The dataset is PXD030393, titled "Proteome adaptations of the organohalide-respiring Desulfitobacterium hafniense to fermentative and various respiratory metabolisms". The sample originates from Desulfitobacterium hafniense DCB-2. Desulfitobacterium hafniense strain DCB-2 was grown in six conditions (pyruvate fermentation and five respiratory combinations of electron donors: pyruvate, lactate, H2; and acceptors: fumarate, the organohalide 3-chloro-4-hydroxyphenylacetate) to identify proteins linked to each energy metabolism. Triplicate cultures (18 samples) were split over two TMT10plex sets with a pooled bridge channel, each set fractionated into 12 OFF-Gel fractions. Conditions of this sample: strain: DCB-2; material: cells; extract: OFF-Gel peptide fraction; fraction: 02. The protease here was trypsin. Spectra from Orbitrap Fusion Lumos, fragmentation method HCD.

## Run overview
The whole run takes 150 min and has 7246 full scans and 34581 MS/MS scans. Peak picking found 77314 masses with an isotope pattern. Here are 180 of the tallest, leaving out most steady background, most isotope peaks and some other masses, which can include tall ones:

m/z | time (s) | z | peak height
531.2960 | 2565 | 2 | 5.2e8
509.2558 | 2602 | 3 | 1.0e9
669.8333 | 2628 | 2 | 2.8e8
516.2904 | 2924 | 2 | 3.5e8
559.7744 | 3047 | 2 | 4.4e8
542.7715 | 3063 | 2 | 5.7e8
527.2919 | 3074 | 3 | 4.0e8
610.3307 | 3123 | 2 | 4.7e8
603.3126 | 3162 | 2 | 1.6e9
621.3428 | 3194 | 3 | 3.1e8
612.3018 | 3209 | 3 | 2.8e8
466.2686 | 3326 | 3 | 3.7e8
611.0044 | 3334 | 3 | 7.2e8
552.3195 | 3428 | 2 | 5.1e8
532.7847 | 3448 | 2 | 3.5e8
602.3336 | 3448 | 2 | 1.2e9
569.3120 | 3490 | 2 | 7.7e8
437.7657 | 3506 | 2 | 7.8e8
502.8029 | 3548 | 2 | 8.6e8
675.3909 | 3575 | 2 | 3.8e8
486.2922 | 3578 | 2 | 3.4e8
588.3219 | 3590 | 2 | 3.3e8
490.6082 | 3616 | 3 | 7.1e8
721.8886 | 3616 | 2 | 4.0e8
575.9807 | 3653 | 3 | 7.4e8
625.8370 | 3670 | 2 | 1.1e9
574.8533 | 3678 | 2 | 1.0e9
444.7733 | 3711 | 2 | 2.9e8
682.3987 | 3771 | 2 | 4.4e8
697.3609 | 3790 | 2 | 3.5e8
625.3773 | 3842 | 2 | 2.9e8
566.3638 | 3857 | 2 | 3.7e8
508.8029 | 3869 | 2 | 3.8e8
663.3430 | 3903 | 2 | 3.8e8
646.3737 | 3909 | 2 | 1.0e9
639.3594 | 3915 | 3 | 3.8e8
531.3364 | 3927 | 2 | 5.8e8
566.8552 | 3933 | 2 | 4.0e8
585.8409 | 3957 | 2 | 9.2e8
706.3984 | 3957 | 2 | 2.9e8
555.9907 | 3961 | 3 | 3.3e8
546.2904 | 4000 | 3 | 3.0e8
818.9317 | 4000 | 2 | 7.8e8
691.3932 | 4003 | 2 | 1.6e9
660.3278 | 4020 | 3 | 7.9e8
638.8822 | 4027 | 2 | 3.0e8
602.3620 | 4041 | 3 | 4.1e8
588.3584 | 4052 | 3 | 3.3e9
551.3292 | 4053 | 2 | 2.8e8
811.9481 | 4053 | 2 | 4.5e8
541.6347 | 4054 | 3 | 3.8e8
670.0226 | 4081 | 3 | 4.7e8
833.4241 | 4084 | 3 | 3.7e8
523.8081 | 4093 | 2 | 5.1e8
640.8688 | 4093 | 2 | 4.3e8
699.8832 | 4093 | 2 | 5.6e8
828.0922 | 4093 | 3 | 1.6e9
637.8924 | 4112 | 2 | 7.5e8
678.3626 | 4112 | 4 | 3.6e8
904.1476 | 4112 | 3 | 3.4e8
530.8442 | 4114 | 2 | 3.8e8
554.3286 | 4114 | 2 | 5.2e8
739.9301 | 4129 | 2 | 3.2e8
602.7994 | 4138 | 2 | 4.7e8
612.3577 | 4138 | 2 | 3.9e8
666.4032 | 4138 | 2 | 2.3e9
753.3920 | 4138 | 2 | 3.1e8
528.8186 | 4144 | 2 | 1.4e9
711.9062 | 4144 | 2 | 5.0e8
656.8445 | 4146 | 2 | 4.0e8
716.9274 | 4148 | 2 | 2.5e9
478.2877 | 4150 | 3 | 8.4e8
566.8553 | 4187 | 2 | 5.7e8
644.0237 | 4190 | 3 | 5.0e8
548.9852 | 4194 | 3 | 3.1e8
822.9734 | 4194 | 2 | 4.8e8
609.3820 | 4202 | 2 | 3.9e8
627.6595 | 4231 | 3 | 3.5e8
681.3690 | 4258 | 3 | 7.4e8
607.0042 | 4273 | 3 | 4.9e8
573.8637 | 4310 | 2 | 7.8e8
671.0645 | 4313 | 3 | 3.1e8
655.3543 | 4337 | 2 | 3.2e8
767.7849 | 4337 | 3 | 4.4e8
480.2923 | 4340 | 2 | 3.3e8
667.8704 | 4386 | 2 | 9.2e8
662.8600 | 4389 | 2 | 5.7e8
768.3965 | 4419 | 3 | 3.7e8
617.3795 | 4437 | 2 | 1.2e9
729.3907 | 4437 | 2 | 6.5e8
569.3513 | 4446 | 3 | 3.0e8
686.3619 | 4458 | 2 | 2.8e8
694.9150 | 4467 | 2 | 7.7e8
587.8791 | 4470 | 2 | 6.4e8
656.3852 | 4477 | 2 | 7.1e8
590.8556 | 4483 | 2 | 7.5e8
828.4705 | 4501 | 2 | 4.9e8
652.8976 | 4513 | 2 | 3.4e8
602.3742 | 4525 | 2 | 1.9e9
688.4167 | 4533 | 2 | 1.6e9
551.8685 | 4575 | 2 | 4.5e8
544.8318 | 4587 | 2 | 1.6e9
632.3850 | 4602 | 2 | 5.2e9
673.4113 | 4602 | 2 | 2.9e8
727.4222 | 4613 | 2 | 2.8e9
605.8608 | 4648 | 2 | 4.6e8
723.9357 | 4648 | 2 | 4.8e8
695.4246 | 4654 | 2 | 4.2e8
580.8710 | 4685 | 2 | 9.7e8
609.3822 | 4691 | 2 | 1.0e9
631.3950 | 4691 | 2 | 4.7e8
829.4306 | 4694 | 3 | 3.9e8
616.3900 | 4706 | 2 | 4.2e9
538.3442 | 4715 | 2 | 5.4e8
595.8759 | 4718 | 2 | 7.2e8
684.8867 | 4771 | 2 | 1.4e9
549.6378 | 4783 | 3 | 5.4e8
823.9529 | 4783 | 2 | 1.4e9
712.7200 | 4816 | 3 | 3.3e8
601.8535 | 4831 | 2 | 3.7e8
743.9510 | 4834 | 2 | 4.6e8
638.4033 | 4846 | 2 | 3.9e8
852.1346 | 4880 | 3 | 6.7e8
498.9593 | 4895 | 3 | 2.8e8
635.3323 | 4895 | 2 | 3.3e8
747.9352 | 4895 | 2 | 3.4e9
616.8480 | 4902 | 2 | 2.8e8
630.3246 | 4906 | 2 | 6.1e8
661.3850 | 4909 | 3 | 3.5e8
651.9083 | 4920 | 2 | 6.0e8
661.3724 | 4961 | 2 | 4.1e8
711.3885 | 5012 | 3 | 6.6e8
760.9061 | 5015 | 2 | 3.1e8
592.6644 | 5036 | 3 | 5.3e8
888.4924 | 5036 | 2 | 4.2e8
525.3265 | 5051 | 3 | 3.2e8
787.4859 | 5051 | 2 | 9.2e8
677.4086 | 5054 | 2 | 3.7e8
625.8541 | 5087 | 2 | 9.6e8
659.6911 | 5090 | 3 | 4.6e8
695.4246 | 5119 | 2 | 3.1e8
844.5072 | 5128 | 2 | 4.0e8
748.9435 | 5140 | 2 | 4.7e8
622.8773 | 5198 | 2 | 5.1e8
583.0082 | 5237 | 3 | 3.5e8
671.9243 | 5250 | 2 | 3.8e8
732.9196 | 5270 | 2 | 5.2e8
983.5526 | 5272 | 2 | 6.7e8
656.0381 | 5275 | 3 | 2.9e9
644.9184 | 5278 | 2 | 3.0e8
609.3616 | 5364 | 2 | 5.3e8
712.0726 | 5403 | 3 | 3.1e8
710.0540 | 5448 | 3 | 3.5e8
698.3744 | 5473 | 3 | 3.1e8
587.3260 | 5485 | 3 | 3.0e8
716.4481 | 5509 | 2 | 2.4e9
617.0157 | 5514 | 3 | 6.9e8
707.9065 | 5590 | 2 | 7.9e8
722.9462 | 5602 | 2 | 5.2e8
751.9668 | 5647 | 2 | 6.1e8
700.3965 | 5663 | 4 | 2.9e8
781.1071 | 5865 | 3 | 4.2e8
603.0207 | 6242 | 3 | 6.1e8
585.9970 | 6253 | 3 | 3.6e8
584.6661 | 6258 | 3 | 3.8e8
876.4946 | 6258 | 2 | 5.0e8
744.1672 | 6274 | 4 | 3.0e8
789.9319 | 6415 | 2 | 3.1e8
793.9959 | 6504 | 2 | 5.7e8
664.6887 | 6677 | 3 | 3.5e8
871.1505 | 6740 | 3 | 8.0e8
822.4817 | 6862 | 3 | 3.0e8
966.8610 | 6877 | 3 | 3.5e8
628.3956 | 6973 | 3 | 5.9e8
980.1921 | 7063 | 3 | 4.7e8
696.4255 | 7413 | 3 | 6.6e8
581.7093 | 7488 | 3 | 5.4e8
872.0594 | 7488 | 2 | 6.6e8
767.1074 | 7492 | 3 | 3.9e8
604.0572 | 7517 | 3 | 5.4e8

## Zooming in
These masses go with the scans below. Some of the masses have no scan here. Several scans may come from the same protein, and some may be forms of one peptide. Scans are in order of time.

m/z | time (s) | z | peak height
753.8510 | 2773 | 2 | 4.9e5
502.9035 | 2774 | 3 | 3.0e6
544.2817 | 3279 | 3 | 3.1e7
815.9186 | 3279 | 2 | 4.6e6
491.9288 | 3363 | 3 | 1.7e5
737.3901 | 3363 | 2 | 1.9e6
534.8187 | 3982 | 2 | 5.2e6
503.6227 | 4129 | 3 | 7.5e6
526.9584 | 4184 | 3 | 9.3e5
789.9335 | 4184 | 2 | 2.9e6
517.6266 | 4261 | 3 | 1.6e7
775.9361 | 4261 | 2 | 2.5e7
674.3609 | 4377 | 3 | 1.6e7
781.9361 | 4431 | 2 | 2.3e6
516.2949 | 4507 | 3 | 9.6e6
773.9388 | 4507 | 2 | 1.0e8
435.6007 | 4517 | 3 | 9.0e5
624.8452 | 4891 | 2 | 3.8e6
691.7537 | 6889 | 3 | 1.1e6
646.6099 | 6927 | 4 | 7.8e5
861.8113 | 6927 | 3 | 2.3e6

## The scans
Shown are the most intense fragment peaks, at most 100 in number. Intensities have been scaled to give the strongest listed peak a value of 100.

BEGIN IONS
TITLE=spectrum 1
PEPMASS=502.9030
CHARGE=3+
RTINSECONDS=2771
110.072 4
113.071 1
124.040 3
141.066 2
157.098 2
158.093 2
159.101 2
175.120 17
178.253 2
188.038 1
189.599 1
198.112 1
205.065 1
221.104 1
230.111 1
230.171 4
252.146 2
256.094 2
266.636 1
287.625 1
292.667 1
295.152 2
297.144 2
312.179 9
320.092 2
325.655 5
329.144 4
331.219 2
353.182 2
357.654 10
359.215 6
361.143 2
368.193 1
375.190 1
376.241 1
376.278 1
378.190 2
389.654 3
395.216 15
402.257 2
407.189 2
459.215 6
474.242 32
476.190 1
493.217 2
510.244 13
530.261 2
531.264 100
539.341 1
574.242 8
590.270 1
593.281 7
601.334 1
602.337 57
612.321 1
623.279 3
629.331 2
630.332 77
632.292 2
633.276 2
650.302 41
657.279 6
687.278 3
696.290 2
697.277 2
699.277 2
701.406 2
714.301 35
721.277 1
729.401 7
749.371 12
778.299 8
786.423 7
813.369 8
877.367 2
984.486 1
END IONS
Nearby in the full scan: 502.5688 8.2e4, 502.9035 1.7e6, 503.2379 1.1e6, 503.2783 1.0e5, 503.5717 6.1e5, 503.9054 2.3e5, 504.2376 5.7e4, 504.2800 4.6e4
Sequence: [TMT6plex]-EDGVVGM[Oxidation]DM[Oxidation]HR
How sure: 0.99
Source protein: 4Fe-4S ferredoxin iron-sulfur binding domain protein (Dhaf_0259, B8G0Q8)
Matched peaks:
- y1, 175.120
- y2, 312.179
- y3, 459.215
- y3++, 230.111
- y4, 574.242
- y4++, 287.625
- y5, 721.277
- y5++, 361.143
- y6, 778.299
- y6++, 389.654
- y7, 877.367
- b1, 359.215
- b2, 474.242
- b3, 531.264
- b4, 630.332
- b5, 729.401
- b6, 786.423
- y1-NH3, 158.093
- y2-NH3, 295.152
- y3-CH4SO, 395.216
- y3-CH4SO++, 198.112
- y4-CH4SO, 510.244
- y5-CH4SO, 657.279
- y5-CH4SO++, 329.144
- y6-CH4SO, 714.301
- y6-CH4SO++, 357.654
- y7-CH4SO, 813.369
- b4-H2O, 612.321
- b8-CH4SO, 984.486
- a1, 331.219
- a4, 602.337
- a5, 701.406
- internal-GV, 157.098
- internal-GM[Oxidation], 205.065
- internal-GM[Oxidation]D, 320.092
- Imm-H, 110.072
- whole tag, 230.171

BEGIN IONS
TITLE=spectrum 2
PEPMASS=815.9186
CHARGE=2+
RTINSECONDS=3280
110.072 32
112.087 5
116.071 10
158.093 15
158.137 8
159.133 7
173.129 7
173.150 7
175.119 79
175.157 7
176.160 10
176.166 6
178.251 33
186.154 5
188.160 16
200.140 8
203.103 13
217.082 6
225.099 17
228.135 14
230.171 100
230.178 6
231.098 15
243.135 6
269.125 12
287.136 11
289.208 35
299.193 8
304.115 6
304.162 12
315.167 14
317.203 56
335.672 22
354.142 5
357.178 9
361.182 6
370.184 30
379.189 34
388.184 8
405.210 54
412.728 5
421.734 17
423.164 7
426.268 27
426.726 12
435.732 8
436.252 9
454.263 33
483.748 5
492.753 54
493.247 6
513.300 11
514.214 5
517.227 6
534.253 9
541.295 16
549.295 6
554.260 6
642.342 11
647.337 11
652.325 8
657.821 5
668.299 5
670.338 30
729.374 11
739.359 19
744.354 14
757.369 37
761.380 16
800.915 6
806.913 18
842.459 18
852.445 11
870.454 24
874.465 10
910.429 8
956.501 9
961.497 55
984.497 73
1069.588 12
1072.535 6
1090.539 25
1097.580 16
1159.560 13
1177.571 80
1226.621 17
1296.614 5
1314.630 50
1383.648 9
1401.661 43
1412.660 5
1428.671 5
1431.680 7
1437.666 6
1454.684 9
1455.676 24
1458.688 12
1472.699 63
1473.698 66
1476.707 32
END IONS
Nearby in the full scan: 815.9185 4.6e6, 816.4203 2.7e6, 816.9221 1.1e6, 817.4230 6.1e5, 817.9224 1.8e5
Sequence: [TMT6plex]-SHSESINIETER
How sure: 0.99
Source protein: Aspartate-semialdehyde dehydrogenase (asd, B8FQZ0)
Matched peaks:
- y1, 175.119
- y2, 304.162
- y3, 405.210
- y4, 534.253
- y5, 647.337
- y6, 761.380
- y7, 874.465
- y8, 961.497
- y9, 1090.539
- y10, 1177.571
- y11, 1314.630
- y11++, 657.821
- b1, 317.203
- b2, 454.263
- b3, 541.295
- b4, 670.338
- b5, 757.369
- b6, 870.454
- b6++, 435.732
- b7, 984.497
- b7++, 492.753
- b8, 1097.580
- b8++, 549.295
- b9, 1226.621
- y1-NH3, 158.093
- y2-NH3, 287.136
- y3-NH3, 388.184
- y4-NH3, 517.227
- y6-NH3, 744.354
- y9-H2O, 1072.535
- y10-H2O, 1159.560
- y11-H2O, 1296.614
- b2-H2O, 436.252
- b4-H2O, 652.325
- b5-H2O, 739.359
- b6-H2O, 852.445
- b6-H2O++, 426.726
- b7-H2O++, 483.748
- a1, 289.208
- a2, 426.268
- a3, 513.300
- a4, 642.342
- a5, 729.374
- a6, 842.459
- a7, 956.501
- a8, 1069.588
- precursor-H2O++, 806.913
- internal-IN-CO, 200.140
- internal-ET-CO, 203.103
- internal-SE, 217.082
- internal-HS, 225.099
- internal-IN, 228.135
- internal-ET, 231.098
- internal-IE, 243.135
- internal-SES, 304.115
- internal-SIN, 315.167
- internal-HSE, 354.142
- internal-NIE, 357.178
- Imm-H, 110.072
- Imm-R-NH3, 112.087
- whole tag, 230.171

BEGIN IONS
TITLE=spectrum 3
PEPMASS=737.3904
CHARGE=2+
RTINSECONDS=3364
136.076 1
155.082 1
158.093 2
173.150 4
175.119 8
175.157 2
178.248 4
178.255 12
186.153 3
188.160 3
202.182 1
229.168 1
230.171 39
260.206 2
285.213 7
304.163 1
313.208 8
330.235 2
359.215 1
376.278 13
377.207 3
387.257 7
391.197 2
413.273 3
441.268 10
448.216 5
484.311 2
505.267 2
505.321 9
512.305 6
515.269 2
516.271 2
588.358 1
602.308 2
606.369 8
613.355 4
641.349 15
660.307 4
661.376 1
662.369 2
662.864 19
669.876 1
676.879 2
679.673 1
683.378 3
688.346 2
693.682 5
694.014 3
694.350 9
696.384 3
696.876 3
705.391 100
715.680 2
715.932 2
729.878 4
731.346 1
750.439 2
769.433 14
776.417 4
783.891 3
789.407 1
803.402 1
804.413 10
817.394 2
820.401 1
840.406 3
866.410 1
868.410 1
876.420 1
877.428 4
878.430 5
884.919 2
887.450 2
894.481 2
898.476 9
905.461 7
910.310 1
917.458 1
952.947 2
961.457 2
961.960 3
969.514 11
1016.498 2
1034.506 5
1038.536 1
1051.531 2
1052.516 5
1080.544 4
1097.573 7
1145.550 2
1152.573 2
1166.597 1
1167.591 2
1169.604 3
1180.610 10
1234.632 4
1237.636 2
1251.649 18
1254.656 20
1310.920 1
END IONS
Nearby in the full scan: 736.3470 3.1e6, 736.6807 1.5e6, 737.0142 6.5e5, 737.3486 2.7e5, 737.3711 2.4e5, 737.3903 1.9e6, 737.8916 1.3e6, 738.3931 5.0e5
Sequence: [TMT6plex]-M[Oxidation]QAEYTEK[TMT6plex]
How sure: 0.99
Source protein: AAA ATPase (Dhaf_2031, B8FRF3)
Matched peaks:
- y1, 376.278
- y2, 505.321
- y3, 606.369
- y4, 769.433
- y5, 898.476
- y6, 969.514
- y7, 1097.573
- b1, 377.207
- b2, 505.267
- b5, 868.410
- y3-H2O, 588.358
- y7-NH3, 1080.544
- b2-CH4SO, 441.268
- b3-CH4SO, 512.305
- b4-CH4SO, 641.349
- b5-CH4SO, 804.413
- b6-CH4SO, 905.461
- b7-CH4SO, 1034.506
- precursor-CH4SO++, 705.391
- Imm-Y, 136.076
- whole tag, 230.171

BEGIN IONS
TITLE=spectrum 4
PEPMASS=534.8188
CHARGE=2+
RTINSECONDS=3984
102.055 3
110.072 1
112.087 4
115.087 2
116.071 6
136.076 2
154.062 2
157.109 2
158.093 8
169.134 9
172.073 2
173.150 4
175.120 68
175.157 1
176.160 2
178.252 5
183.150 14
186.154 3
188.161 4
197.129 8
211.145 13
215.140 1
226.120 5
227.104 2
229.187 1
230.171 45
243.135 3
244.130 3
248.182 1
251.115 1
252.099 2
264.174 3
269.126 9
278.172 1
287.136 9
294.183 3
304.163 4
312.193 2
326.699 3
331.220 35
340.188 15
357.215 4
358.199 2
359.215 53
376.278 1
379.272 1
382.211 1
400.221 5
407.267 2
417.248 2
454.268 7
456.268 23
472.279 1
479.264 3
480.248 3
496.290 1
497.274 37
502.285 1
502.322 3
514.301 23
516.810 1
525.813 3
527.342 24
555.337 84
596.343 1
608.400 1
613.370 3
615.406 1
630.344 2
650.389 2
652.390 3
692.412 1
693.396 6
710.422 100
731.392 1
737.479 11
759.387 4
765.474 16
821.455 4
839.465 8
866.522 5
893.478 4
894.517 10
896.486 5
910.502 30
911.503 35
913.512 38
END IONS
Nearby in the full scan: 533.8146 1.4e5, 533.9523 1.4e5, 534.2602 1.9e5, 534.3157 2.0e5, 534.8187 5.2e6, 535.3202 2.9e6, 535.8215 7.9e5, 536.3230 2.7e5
Sequence: [TMT6plex]-EPVPLER
How sure: 0.99
Source protein: AAA ATPase (Dhaf_2031, B8FRF3)
Matched peaks:
- y1, 175.120
- y2, 304.163
- y3, 417.248
- y4, 514.301
- y5, 613.370
- y6, 710.422
- b1, 359.215
- b2, 456.268
- b3, 555.337
- b4, 652.390
- b5, 765.474
- b6, 894.517
- y1-H2O, 157.109
- y1-NH3, 158.093
- y2-NH3, 287.136
- y3-NH3, 400.221
- y4-H2O, 496.290
- y4-NH3, 497.274
- y5-NH3, 596.343
- y6-H2O, 692.412
- y6-NH3, 693.396
- a1, 331.220
- a3, 527.342
- a5, 737.479
- a6, 866.522
- precursor-H2O++, 525.813
- internal-PV-CO, 169.134
- internal-PL-CO, 183.150
- internal-PV, 197.129
- internal-PL, 211.145
- internal-LE-CO, 215.140
- internal-LE, 243.135
- internal-PVP, 294.183
- internal-PLE, 340.188
- internal-PVPL, 407.267
- Imm-E, 102.055
- Imm-R-NH3, 112.087
- whole tag, 230.171

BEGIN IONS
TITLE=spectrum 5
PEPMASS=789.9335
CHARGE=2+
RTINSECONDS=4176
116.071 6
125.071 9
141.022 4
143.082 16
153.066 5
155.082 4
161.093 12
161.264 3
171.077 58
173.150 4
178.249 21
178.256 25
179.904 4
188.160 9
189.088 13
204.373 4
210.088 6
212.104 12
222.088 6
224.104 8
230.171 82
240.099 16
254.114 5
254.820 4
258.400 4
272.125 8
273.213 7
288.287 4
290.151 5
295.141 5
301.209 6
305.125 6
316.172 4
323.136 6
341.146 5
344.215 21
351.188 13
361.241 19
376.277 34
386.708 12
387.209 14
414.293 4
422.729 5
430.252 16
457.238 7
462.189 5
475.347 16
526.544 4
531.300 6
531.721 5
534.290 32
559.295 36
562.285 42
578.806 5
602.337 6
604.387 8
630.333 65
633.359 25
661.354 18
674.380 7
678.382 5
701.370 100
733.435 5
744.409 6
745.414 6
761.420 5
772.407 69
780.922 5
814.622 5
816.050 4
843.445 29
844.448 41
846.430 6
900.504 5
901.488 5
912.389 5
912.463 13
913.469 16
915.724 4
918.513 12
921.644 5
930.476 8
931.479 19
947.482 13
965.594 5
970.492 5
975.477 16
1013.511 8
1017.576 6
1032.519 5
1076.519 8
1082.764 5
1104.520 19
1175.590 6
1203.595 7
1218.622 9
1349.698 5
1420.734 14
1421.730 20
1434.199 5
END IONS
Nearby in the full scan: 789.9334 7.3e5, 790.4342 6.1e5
Sequence: [TMT6plex]-NW[Dioxidation]VQGEEVK[TMT6plex]
How sure: 0.90
Source protein: Aspartate-semialdehyde dehydrogenase (asd, B8FQZ0)
Matched peaks:
- y1, 376.277
- y2, 475.347
- y3, 604.387
- y4, 733.435
- y6, 918.513
- y7, 1017.576
- b1, 344.215
- b2, 562.285
- b3, 661.354
- b5, 846.430
- b6, 975.477
- b7, 1104.520
- b8, 1203.595
- y6-H2O, 900.504
- y6-NH3, 901.488
- y8-NH3, 1218.622
- a2, 534.290
- a3, 633.359
- a6, 947.482
- a7, 1076.519
- a8, 1175.590
- precursor-H2O++, 780.922
- whole tag, 230.171

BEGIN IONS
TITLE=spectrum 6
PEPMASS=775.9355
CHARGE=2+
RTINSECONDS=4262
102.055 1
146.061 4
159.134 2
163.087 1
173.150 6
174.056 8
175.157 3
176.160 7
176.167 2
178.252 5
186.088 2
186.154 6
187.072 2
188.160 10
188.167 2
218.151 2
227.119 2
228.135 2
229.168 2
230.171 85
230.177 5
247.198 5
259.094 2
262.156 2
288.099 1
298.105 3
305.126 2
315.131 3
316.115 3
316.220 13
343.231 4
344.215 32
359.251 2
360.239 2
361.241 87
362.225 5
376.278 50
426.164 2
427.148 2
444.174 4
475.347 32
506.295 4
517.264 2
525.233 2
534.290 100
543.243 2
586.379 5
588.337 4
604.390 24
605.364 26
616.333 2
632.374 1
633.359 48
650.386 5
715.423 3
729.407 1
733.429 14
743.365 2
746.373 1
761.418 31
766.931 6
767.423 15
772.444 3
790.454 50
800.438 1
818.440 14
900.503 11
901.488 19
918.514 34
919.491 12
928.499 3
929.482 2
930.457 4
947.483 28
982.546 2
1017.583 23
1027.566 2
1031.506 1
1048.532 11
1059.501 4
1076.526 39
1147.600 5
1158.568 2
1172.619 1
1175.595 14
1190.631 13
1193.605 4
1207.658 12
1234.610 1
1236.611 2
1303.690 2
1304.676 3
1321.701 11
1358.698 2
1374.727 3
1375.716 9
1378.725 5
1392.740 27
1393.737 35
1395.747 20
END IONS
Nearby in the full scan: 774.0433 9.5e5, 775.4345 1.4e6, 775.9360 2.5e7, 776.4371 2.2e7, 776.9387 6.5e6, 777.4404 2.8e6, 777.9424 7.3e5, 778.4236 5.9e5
Compared with scan 5, this peptide measures about 28.00 Da lighter. Recurring here: that scan's b1, y1, y2, y3, y4, y6 and y7. Moved by the same mass: scan 5's b2 to 534.290, b3 to 633.359, b5 to 818.440, b6 to 947.483, b7 to 1076.526.
Sequence: [TMT6plex]-NW[Trp->Kynurenin]VQGEEVK[TMT6plex]
How sure: 0.90
Source protein: Aspartate-semialdehyde dehydrogenase (asd, B8FQZ0)
Matched peaks:
- y1, 376.278
- y2, 475.347
- y3, 604.390
- y4, 733.429
- y5, 790.454
- y6, 918.514
- y7, 1017.583
- y8, 1207.658
- b1, 344.215
- b2, 534.290
- b3, 633.359
- b4, 761.418
- b5, 818.440
- b6, 947.483
- b7, 1076.526
- b8, 1175.595
- y1-NH3, 359.251
- y3-H2O, 586.379
- y4-H2O, 715.423
- y5-H2O, 772.444
- y6-H2O, 900.503
- y6-NH3, 901.488
- y8-NH3, 1190.631
- b2-NH3, 517.264
- b3-NH3, 616.333
- b6-NH3, 930.457
- b7-NH3, 1059.501
- b8-NH3, 1158.568
- a1, 316.220
- a2, 506.295
- a3, 605.364
- a6, 919.491
- a7, 1048.532
- a8, 1147.600
- precursor-H2O++, 766.931
- precursor-NH3++, 767.423
- internal-QG, 186.088
- internal-GE, 187.072
- internal-VQ, 228.135
- internal-EE, 259.094
- internal-GEE-H2O, 298.105
- internal-QGE, 315.131
- internal-GEE, 316.115
- internal-QGEE, 444.174
- Imm-E, 102.055
- whole tag, 230.171

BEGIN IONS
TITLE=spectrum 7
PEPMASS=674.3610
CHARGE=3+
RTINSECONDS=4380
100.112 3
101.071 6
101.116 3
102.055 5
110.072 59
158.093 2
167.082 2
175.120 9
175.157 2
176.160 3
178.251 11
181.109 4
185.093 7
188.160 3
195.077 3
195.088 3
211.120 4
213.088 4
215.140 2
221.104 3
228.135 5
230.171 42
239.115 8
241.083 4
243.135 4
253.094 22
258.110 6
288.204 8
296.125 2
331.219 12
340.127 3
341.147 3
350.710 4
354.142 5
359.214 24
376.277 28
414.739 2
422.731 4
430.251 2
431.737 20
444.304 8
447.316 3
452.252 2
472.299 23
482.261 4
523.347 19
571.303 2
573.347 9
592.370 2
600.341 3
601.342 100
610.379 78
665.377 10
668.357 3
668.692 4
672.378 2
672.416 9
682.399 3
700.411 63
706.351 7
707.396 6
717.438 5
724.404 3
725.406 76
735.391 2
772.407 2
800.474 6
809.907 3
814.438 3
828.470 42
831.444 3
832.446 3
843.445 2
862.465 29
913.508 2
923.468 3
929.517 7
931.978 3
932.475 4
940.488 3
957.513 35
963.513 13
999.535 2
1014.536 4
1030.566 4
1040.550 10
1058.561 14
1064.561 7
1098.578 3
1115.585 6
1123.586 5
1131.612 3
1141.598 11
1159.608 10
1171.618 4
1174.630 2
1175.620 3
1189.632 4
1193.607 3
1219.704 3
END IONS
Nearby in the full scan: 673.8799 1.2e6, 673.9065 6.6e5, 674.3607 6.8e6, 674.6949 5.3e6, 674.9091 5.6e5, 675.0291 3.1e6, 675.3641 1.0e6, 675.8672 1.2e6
Sequence: [TMT6plex]-EIEVQETTHDSFK[TMT6plex]
How sure: 0.99
Source protein: Aspartate-semialdehyde dehydrogenase (asd, B8FQZ0)
Matched peaks:
- y1, 376.277
- y2, 523.347
- y3, 610.379
- y4, 725.406
- y5, 862.465
- y5++, 431.737
- y6, 963.513
- y6++, 482.261
- y7, 1064.561
- y8, 1193.607
- b1, 359.214
- b2, 472.299
- b3, 601.342
- b4, 700.411
- b5, 828.470
- b6, 957.513
- b7, 1058.561
- b8, 1159.608
- b10++, 706.351
- y3-H2O, 592.370
- y4-H2O, 707.396
- y5-H2O++, 422.731
- b4-H2O, 682.399
- b6-NH3, 940.488
- b7-H2O, 1040.550
- b8-H2O, 1141.598
- a1, 331.219
- a2, 444.304
- a3, 573.347
- a4, 672.416
- a5, 800.474
- a6, 929.517
- a7, 1030.566
- a8, 1131.612
- precursor-H2O+++, 668.357
- precursor-NH3+++, 668.692
- internal-TH-CO, 211.120
- internal-IE-CO, 215.140
- internal-TH-H2O, 221.104
- internal-VQ, 228.135
- internal-TH, 239.115
- internal-IE, 243.135
- internal-HD, 253.094
- internal-QE, 258.110
- internal-HDS, 340.127
- internal-THD, 354.142
- Imm-Q, 101.071
- Imm-E, 102.055
- Imm-H, 110.072
- whole tag, 230.171

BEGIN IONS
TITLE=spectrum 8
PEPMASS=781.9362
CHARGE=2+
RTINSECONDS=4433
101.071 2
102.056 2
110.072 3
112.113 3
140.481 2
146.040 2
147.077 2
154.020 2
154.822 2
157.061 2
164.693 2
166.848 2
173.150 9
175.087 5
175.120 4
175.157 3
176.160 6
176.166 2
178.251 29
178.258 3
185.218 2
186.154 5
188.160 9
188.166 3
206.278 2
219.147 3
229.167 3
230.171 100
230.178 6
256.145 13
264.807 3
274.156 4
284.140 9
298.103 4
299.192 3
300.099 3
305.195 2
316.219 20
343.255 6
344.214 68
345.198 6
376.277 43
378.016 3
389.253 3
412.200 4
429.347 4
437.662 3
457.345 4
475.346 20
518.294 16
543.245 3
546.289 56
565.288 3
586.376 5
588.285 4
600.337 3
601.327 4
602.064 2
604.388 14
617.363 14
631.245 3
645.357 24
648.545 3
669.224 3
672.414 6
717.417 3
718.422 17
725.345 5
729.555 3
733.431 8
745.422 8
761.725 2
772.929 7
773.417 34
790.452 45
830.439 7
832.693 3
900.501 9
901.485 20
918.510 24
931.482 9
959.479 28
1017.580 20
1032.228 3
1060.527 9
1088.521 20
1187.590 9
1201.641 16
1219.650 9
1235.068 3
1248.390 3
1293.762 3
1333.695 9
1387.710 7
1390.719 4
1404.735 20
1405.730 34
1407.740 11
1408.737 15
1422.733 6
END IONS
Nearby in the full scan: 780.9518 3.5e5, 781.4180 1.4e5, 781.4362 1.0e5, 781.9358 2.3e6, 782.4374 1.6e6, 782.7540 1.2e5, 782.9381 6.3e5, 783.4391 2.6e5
Compared with scan 6, the neutral mass is about 12.00 Da heavier. The peaks in common include scan 6's b1, y1, y2, y3, y4, y5, y6 and y7. Moved by the same mass: scan 6's b2 to 546.289, b3 to 645.357, b4 to 773.417, b5 to 830.439, b6 to 959.479.
Sequence: [TMT6plex]-NW[Oxidation]VQGEEVK[TMT6plex]
How sure: 0.90
Source protein: Aspartate-semialdehyde dehydrogenase (asd, B8FQZ0)
Matched peaks:
- y1, 376.277
- y2, 475.346
- y3, 604.388
- y4, 733.431
- y5, 790.452
- y6, 918.510
- y7, 1017.580
- y8, 1219.650
- b1, 344.214
- b2, 546.289
- b3, 645.357
- b4, 773.417
- b5, 830.439
- b6, 959.479
- b7, 1088.521
- b8, 1187.590
- y3-H2O, 586.376
- y6-H2O, 900.501
- y6-NH3, 901.485
- y8-H2O, 1201.641
- y8-H2O++, 601.327
- a1, 316.219
- a2, 518.294
- a3, 617.363
- a4, 745.422
- a6, 931.482
- a7, 1060.527
- precursor-H2O++, 772.929
- Imm-Q, 101.071
- Imm-E, 102.056
- whole tag, 230.171

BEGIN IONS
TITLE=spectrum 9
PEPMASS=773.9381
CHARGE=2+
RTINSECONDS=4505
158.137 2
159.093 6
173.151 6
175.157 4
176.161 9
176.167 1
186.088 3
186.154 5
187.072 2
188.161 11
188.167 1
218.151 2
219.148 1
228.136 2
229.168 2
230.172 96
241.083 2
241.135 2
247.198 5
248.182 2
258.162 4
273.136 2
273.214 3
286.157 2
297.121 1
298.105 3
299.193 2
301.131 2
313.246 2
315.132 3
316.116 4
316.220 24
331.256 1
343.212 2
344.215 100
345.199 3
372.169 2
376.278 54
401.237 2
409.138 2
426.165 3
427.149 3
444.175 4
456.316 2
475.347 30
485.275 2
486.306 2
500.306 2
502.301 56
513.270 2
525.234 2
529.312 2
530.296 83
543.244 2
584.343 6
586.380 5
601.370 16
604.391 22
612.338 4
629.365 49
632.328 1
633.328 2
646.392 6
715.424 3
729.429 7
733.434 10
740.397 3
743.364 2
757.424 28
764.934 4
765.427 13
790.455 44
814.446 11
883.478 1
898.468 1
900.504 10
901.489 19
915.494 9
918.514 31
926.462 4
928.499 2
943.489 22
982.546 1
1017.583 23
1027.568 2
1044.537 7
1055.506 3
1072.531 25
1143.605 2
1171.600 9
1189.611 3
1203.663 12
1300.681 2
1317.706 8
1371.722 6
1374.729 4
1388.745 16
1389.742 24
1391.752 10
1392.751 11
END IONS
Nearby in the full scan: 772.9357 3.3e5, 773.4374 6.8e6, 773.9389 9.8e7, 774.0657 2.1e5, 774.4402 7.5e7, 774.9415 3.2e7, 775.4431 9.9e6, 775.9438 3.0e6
Relative to scan 6, the neutral mass is about 3.99 Da lighter. Recurring here: that scan's b1, y1, y2, y3, y4, y5, y6 and y7. Moved by the same mass: scan 6's b2 to 530.296, b3 to 629.365, b4 to 757.424, b5 to 814.446, b6 to 943.489.
Sequence: [TMT6plex]-NWVQGEEVK[TMT6plex]
How sure: 0.99
Source protein: Aspartate-semialdehyde dehydrogenase (asd, B8FQZ0)
Matched peaks:
- y1, 376.278
- y2, 475.347
- y3, 604.391
- y4, 733.434
- y5, 790.455
- y6, 918.514
- y7, 1017.583
- y8, 1203.663
- b1, 344.215
- b2, 530.296
- b3, 629.365
- b4, 757.424
- b5, 814.446
- b6, 943.489
- b7, 1072.531
- b8, 1171.600
- y3-H2O, 586.380
- y4-H2O, 715.424
- y6-H2O, 900.504
- y6-NH3, 901.489
- b2-NH3, 513.270
- b3-NH3, 612.338
- b4-NH3, 740.397
- b6-NH3, 926.462
- b7-NH3, 1055.506
- a1, 316.220
- a2, 502.301
- a3, 601.370
- a4, 729.429
- a6, 915.494
- a7, 1044.537
- a8, 1143.605
- precursor-H2O++, 764.934
- precursor-NH3++, 765.427
- internal-QG, 186.088
- internal-GE, 187.072
- internal-VQ, 228.136
- internal-WV-CO, 258.162
- internal-WV, 286.157
- internal-QGE-H2O, 297.121
- internal-GEE-H2O, 298.105
- internal-QGE, 315.132
- internal-GEE, 316.116
- internal-QGEE, 444.175
- Imm-W, 159.093
- whole tag, 230.172

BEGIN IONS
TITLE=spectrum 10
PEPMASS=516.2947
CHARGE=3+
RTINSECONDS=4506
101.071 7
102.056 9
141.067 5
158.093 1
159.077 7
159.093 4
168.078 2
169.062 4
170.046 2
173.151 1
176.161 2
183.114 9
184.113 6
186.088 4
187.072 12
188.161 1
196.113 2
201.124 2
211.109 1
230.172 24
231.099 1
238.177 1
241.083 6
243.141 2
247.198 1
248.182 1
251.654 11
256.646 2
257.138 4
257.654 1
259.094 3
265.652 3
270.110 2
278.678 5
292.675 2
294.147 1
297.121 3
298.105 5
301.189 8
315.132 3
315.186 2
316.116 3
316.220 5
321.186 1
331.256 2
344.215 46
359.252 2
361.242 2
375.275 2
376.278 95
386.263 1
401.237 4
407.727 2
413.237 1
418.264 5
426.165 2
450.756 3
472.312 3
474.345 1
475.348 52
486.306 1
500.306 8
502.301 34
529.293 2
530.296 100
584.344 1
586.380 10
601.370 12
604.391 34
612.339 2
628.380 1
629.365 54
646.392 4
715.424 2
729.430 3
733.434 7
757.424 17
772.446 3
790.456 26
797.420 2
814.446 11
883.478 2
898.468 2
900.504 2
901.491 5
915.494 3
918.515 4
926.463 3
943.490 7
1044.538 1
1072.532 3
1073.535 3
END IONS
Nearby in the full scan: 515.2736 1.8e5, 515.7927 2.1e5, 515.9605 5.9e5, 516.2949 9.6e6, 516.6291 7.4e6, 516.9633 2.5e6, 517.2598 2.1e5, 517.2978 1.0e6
The same neutral mass as scan 9, in a different charge state and at about the same time. Shared peaks include scan 9's b6, b7, y1, y2, y3, y4, y5 and y6.
Sequence: [TMT6plex]-NWVQGEEVK[TMT6plex]
How sure: 0.99
Source protein: Aspartate-semialdehyde dehydrogenase (asd, B8FQZ0)
Matched peaks:
- y1, 376.278
- y2, 475.348
- y2++, 238.177
- y3, 604.391
- y4, 733.434
- y5, 790.456
- y6, 918.515
- b1, 344.215
- b2, 530.296
- b3, 629.365
- b4, 757.424
- b5, 814.446
- b6, 943.490
- b7, 1072.532
- y1-NH3, 359.252
- y3-H2O, 586.380
- y4-H2O, 715.424
- y5-H2O, 772.446
- y6-H2O, 900.504
- y6-NH3, 901.491
- y6-H2O++, 450.756
- b3-NH3, 612.339
- b5-NH3, 797.420
- b6-NH3, 926.463
- a1, 316.220
- a2, 502.301
- a3, 601.370
- a4, 729.430
- a6, 915.494
- a7, 1044.538
- internal-QG-CO, 158.093
- internal-GE-CO, 159.077
- internal-GE-H2O, 169.062
- internal-QG, 186.088
- internal-GE, 187.072
- internal-EE-CO, 231.099
- internal-EE-H2O, 241.083
- internal-EE, 259.094
- internal-QGE-H2O, 297.121
- internal-GEE-H2O, 298.105
- internal-QGE, 315.132
- internal-GEE, 316.116
- Imm-Q, 101.071
- Imm-E, 102.056
- Imm-W, 159.093
- whole tag, 230.172
- b7 iso1, 1073.535

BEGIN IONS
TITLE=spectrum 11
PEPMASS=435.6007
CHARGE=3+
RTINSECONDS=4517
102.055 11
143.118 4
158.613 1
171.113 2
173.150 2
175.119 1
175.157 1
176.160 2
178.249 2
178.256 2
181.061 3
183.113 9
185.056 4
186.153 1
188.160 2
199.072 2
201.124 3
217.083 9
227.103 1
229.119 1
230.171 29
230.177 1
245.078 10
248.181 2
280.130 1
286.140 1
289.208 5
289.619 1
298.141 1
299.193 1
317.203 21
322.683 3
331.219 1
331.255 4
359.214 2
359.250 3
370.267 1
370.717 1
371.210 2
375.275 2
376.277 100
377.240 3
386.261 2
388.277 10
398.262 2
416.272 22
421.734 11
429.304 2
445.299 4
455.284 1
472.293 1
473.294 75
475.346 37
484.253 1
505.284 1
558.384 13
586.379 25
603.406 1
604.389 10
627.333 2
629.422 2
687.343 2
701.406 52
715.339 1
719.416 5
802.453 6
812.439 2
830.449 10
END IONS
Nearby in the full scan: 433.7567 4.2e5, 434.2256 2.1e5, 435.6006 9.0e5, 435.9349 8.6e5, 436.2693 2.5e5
Sequence: [TMT6plex]-SVGLDEVK[TMT6plex]
How sure: 0.99
Source protein: Aspartate-semialdehyde dehydrogenase (asd, B8FQZ0)
Matched peaks:
- y1, 376.277
- y2, 475.346
- y3, 604.389
- y4, 719.416
- b1, 317.203
- b2, 416.272
- b3, 473.294
- b4, 586.379
- b5, 701.406
- b6, 830.449
- y1-NH3, 359.250
- b2-H2O, 398.262
- b3-H2O, 455.284
- b6-H2O, 812.439
- a1, 289.208
- a2, 388.277
- a3, 445.299
- a4, 558.384
- a6, 802.453
- internal-GL-CO, 143.118
- internal-GL, 171.113
- internal-LD-CO, 201.124
- internal-DE-CO, 217.083
- internal-LD, 229.119
- internal-DE, 245.078
- internal-GLD, 286.140
- Imm-E, 102.055
- whole tag, 230.171

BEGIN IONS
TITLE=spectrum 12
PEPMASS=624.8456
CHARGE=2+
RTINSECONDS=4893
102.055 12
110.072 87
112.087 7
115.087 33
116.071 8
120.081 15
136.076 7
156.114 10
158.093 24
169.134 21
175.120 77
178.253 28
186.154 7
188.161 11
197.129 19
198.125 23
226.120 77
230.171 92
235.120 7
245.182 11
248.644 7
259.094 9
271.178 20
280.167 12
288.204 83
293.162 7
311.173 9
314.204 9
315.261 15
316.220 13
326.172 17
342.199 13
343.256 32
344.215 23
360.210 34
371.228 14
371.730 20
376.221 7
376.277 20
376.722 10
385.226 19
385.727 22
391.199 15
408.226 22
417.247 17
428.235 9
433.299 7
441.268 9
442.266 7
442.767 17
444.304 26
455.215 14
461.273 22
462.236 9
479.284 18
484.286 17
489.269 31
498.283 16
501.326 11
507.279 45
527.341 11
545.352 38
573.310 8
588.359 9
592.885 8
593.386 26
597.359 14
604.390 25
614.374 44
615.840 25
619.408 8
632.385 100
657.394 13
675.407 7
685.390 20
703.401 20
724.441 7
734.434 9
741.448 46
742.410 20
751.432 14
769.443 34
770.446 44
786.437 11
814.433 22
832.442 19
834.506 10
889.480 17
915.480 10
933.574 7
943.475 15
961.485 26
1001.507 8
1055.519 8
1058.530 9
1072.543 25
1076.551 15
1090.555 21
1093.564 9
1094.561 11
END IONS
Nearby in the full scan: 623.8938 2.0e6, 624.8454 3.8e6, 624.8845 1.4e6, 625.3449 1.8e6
Sequence: no peptide assigned

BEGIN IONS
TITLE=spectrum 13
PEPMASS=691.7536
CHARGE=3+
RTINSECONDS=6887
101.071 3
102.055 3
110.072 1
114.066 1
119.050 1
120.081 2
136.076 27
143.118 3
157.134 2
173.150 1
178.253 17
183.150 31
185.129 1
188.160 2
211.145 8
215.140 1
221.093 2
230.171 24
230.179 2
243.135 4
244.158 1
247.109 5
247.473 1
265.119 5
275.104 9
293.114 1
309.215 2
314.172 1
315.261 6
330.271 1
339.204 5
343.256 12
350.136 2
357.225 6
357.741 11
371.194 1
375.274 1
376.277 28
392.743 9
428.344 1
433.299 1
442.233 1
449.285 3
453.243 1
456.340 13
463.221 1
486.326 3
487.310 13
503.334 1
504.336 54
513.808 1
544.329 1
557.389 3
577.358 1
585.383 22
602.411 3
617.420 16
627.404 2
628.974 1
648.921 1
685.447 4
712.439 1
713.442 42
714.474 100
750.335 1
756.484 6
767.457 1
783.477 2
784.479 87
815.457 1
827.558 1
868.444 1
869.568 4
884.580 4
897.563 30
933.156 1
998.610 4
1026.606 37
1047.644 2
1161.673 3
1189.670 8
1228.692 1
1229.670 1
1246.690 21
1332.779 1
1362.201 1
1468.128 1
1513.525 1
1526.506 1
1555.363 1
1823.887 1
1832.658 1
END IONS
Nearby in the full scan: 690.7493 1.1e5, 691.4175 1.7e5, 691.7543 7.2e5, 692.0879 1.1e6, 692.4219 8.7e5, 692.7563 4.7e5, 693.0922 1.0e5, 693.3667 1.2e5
Sequence: [TMT6plex]-IIEQAIEYGIPIQK[TMT6plex]
How sure: 0.99
Source protein: FlhB domain-containing protein (Dhaf_3034, B8FZZ6)
Matched peaks:
- y1, 376.277
- y2, 504.336
- y3, 617.420
- y3++, 309.215
- y4, 714.474
- y4++, 357.741
- y5, 827.558
- y6, 884.580
- y7, 1047.644
- b1, 343.256
- b2, 456.340
- b3, 585.383
- b4, 713.442
- b5, 784.479
- b6, 897.563
- b7, 1026.606
- b8, 1189.670
- b9, 1246.690
- y2-H2O, 486.326
- y2-NH3, 487.310
- y2-NH3++, 244.158
- b5-NH3, 767.457
- b9-H2O, 1228.692
- b9-NH3, 1229.670
- a1, 315.261
- a2, 428.344
- a3, 557.389
- a4, 685.447
- a5, 756.484
- a6, 869.568
- a7, 998.610
- a8, 1161.673
- internal-AI-CO, 157.134
- internal-IP-CO, 183.150
- internal-AI, 185.129
- internal-IP, 211.145
- internal-IE-CO, 215.140
- internal-YG, 221.093
- internal-IE, 243.135
- internal-EY-CO, 265.119
- internal-EY-H2O, 275.104
- internal-EY, 293.114
- internal-AIE, 314.172
- internal-PIQ, 339.204
- internal-EYG, 350.136
- internal-IEQ, 371.194
- internal-IEQA, 442.233
- internal-IEYG, 463.221
- Imm-Q, 101.071
- Imm-E, 102.055
- Imm-Y, 136.076
- whole tag, 230.171

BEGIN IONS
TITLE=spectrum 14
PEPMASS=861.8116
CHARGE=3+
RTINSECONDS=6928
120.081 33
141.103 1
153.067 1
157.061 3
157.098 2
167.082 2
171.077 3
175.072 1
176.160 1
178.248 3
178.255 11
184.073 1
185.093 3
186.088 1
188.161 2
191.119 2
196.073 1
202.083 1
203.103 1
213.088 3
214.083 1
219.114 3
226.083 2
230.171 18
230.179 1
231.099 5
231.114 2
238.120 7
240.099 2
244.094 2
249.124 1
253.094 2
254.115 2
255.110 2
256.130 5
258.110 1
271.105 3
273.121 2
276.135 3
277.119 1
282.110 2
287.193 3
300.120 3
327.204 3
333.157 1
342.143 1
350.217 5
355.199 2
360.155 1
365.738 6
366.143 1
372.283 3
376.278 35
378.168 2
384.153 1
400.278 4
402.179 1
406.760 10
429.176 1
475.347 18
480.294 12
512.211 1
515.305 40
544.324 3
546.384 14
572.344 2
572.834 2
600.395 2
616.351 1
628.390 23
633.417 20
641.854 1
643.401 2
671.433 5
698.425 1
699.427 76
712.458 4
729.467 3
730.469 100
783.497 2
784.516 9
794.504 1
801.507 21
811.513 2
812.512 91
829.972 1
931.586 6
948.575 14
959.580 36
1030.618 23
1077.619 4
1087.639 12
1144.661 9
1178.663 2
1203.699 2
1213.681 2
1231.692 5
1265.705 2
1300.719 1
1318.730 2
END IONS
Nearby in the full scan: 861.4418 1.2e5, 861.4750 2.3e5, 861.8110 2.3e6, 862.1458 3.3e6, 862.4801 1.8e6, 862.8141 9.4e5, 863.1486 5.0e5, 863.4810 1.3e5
Sequence: [TMT6plex]-GIDIALFAGGSSSTEFAPSAVK[TMT6plex]
How sure: 0.99
Source protein: Aspartate-semialdehyde dehydrogenase (asd, B8FQZ0)
Matched peaks:
- y1, 376.278
- y2, 475.347
- y3, 546.384
- y4, 633.417
- y5, 730.469
- y5++, 365.738
- y6, 801.507
- y7, 948.575
- y8, 1077.619
- y9, 1178.663
- y10, 1265.705
- b1, 287.193
- b2, 400.278
- b3, 515.305
- b4, 628.390
- b5, 699.427
- b6, 812.512
- b7, 959.580
- b8, 1030.618
- b9, 1087.639
- b10, 1144.661
- b11, 1231.692
- b12, 1318.730
- y5-H2O, 712.458
- y6-H2O, 783.497
- b6-H2O, 794.504
- b11-H2O, 1213.681
- b12-H2O, 1300.719
- a2, 372.283
- a4, 600.395
- a5, 671.433
- a6, 784.516
- a7, 931.586
- a11, 1203.699
- internal-SS-H2O, 157.061
- internal-PS-CO, 157.098
- internal-PS-H2O, 167.082
- internal-SS, 175.072
- internal-GGS-H2O, 184.073
- internal-PS, 185.093
- internal-AGG, 186.088
- internal-FA-CO, 191.119
- internal-GGS, 202.083
- internal-TE-CO, 203.103
- internal-TE-H2O, 213.088
- internal-FA, 219.114
- internal-TE, 231.099
- internal-APS-H2O, 238.120
- internal-EF-CO, 249.124
- internal-APS, 256.130
- internal-AGGS, 273.121
- internal-FAG, 276.135
- internal-EF, 277.119
- internal-FAGG, 333.157
- internal-PSAV, 355.199
- internal-TEF-H2O, 360.155
- internal-TEF, 378.168
- Imm-F, 120.081
- whole tag, 230.171

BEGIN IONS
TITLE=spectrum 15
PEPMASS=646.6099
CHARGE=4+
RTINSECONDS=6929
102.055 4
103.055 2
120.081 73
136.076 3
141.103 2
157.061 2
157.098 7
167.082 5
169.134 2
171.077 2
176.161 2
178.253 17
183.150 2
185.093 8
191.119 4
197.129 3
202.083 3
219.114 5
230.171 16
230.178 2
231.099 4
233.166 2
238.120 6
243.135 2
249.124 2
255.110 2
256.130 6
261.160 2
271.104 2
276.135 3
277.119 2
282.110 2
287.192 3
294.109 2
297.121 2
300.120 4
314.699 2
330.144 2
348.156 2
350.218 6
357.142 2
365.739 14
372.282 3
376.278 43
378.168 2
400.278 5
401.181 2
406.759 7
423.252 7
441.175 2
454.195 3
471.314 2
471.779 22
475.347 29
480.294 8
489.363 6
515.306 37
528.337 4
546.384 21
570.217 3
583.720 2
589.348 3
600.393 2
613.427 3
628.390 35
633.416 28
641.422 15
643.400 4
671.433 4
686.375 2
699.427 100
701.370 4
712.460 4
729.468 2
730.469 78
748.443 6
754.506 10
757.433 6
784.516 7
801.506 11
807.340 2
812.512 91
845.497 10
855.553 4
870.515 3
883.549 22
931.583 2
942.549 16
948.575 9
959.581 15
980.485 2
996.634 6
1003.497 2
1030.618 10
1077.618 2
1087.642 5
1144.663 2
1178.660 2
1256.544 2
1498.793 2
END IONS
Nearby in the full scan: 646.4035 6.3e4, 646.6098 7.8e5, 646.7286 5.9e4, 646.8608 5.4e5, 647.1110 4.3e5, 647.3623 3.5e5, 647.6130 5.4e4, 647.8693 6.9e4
The same neutral mass as scan 14, in a different charge state and at about the same time. Shared peaks include that scan's y3, y4, y5, y5++, y6, y7, y8 and y9.
Sequence: [TMT6plex]-GIDIALFAGGSSSTEFAPSAVK[TMT6plex]
How sure: 0.99
Source protein: Aspartate-semialdehyde dehydrogenase (asd, B8FQZ0)
Matched peaks:
- y1, 376.278
- y2, 475.347
- y3, 546.384
- y4, 633.416
- y5, 730.469
- y5++, 365.739
- y6, 801.506
- y7, 948.575
- y8, 1077.618
- y9, 1178.660
- b1, 287.192
- b2, 400.278
- b3, 515.306
- b4, 628.390
- b5, 699.427
- b6, 812.512
- b7, 959.581
- b8, 1030.618
- b9, 1087.642
- b10, 1144.663
- y5-H2O, 712.460
- a2, 372.282
- a4, 600.393
- a5, 671.433
- a6, 784.516
- a7, 931.583
- internal-PS-CO, 157.098
- internal-PS-H2O, 167.082
- internal-PS, 185.093
- internal-FA-CO, 191.119
- internal-GGS, 202.083
- internal-FA, 219.114
- internal-TE, 231.099
- internal-LF-CO, 233.166
- internal-APS-H2O, 238.120
- internal-EF-CO, 249.124
- internal-APS, 256.130
- internal-LF, 261.160
- internal-FAG, 276.135
- internal-EF, 277.119
- internal-EFA-H2O, 330.144
- internal-EFA, 348.156
- internal-TEF, 378.168
- Imm-E, 102.055
- Imm-F, 120.081
- whole tag, 230.171

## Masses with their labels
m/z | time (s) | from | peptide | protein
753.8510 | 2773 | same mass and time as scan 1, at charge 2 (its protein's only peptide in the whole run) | [TMT6plex]-EDGVVGM[Oxidation]DM[Oxidation]HR | 4Fe-4S ferredoxin iron-sulfur binding domain protein (B8G0Q8) (rests on one peptide)
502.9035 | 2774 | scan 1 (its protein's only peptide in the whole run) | [TMT6plex]-EDGVVGM[Oxidation]DM[Oxidation]HR | 4Fe-4S ferredoxin iron-sulfur binding domain protein (B8G0Q8) (rests on one peptide)
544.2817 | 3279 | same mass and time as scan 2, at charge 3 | [TMT6plex]-SHSESINIETER | asd
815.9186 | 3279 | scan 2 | [TMT6plex]-SHSESINIETER | asd
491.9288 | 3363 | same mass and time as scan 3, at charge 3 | [TMT6plex]-M[Oxidation]QAEYTEK[TMT6plex] | AAA ATPase (B8FRF3)
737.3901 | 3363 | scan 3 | [TMT6plex]-M[Oxidation]QAEYTEK[TMT6plex] | AAA ATPase (B8FRF3)
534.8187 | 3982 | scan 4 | [TMT6plex]-EPVPLER | AAA ATPase (B8FRF3)
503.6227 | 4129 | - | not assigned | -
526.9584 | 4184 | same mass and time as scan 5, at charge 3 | [TMT6plex]-NW[Dioxidation]VQGEEVK[TMT6plex] | asd
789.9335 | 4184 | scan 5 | [TMT6plex]-NW[Dioxidation]VQGEEVK[TMT6plex] | asd
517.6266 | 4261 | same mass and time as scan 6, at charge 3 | [TMT6plex]-NW[Trp->Kynurenin]VQGEEVK[TMT6plex] | asd
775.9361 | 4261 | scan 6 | [TMT6plex]-NW[Trp->Kynurenin]VQGEEVK[TMT6plex] | asd
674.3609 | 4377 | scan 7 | [TMT6plex]-EIEVQETTHDSFK[TMT6plex] | asd
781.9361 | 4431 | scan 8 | [TMT6plex]-NW[Oxidation]VQGEEVK[TMT6plex] | asd
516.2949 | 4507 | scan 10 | [TMT6plex]-NWVQGEEVK[TMT6plex] | asd
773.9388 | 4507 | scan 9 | [TMT6plex]-NWVQGEEVK[TMT6plex] | asd
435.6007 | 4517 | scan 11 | [TMT6plex]-SVGLDEVK[TMT6plex] | asd
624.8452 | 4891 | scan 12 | not assigned | -
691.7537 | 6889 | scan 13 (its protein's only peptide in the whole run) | [TMT6plex]-IIEQAIEYGIPIQK[TMT6plex] | FlhB domain-containing protein (B8FZZ6) (rests on one peptide)
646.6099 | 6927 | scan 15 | [TMT6plex]-GIDIALFAGGSSSTEFAPSAVK[TMT6plex] | asd
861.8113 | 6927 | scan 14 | [TMT6plex]-GIDIALFAGGSSSTEFAPSAVK[TMT6plex] | asd

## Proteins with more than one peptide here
- Scans 2, 5, 6, 7, 8, 9, 10, 11, 14 and 15: 5 peptides of Aspartate-semialdehyde dehydrogenase (asd, B8FQZ0). These scans cover residues 50-84, 172-180 and 238-257 of its 329 residues.
- Scans 3 and 4: 2 peptides of AAA ATPase (Dhaf_2031, B8FRF3). These scans cover residues 729-735 and 1033-1040 of its 1150 residues.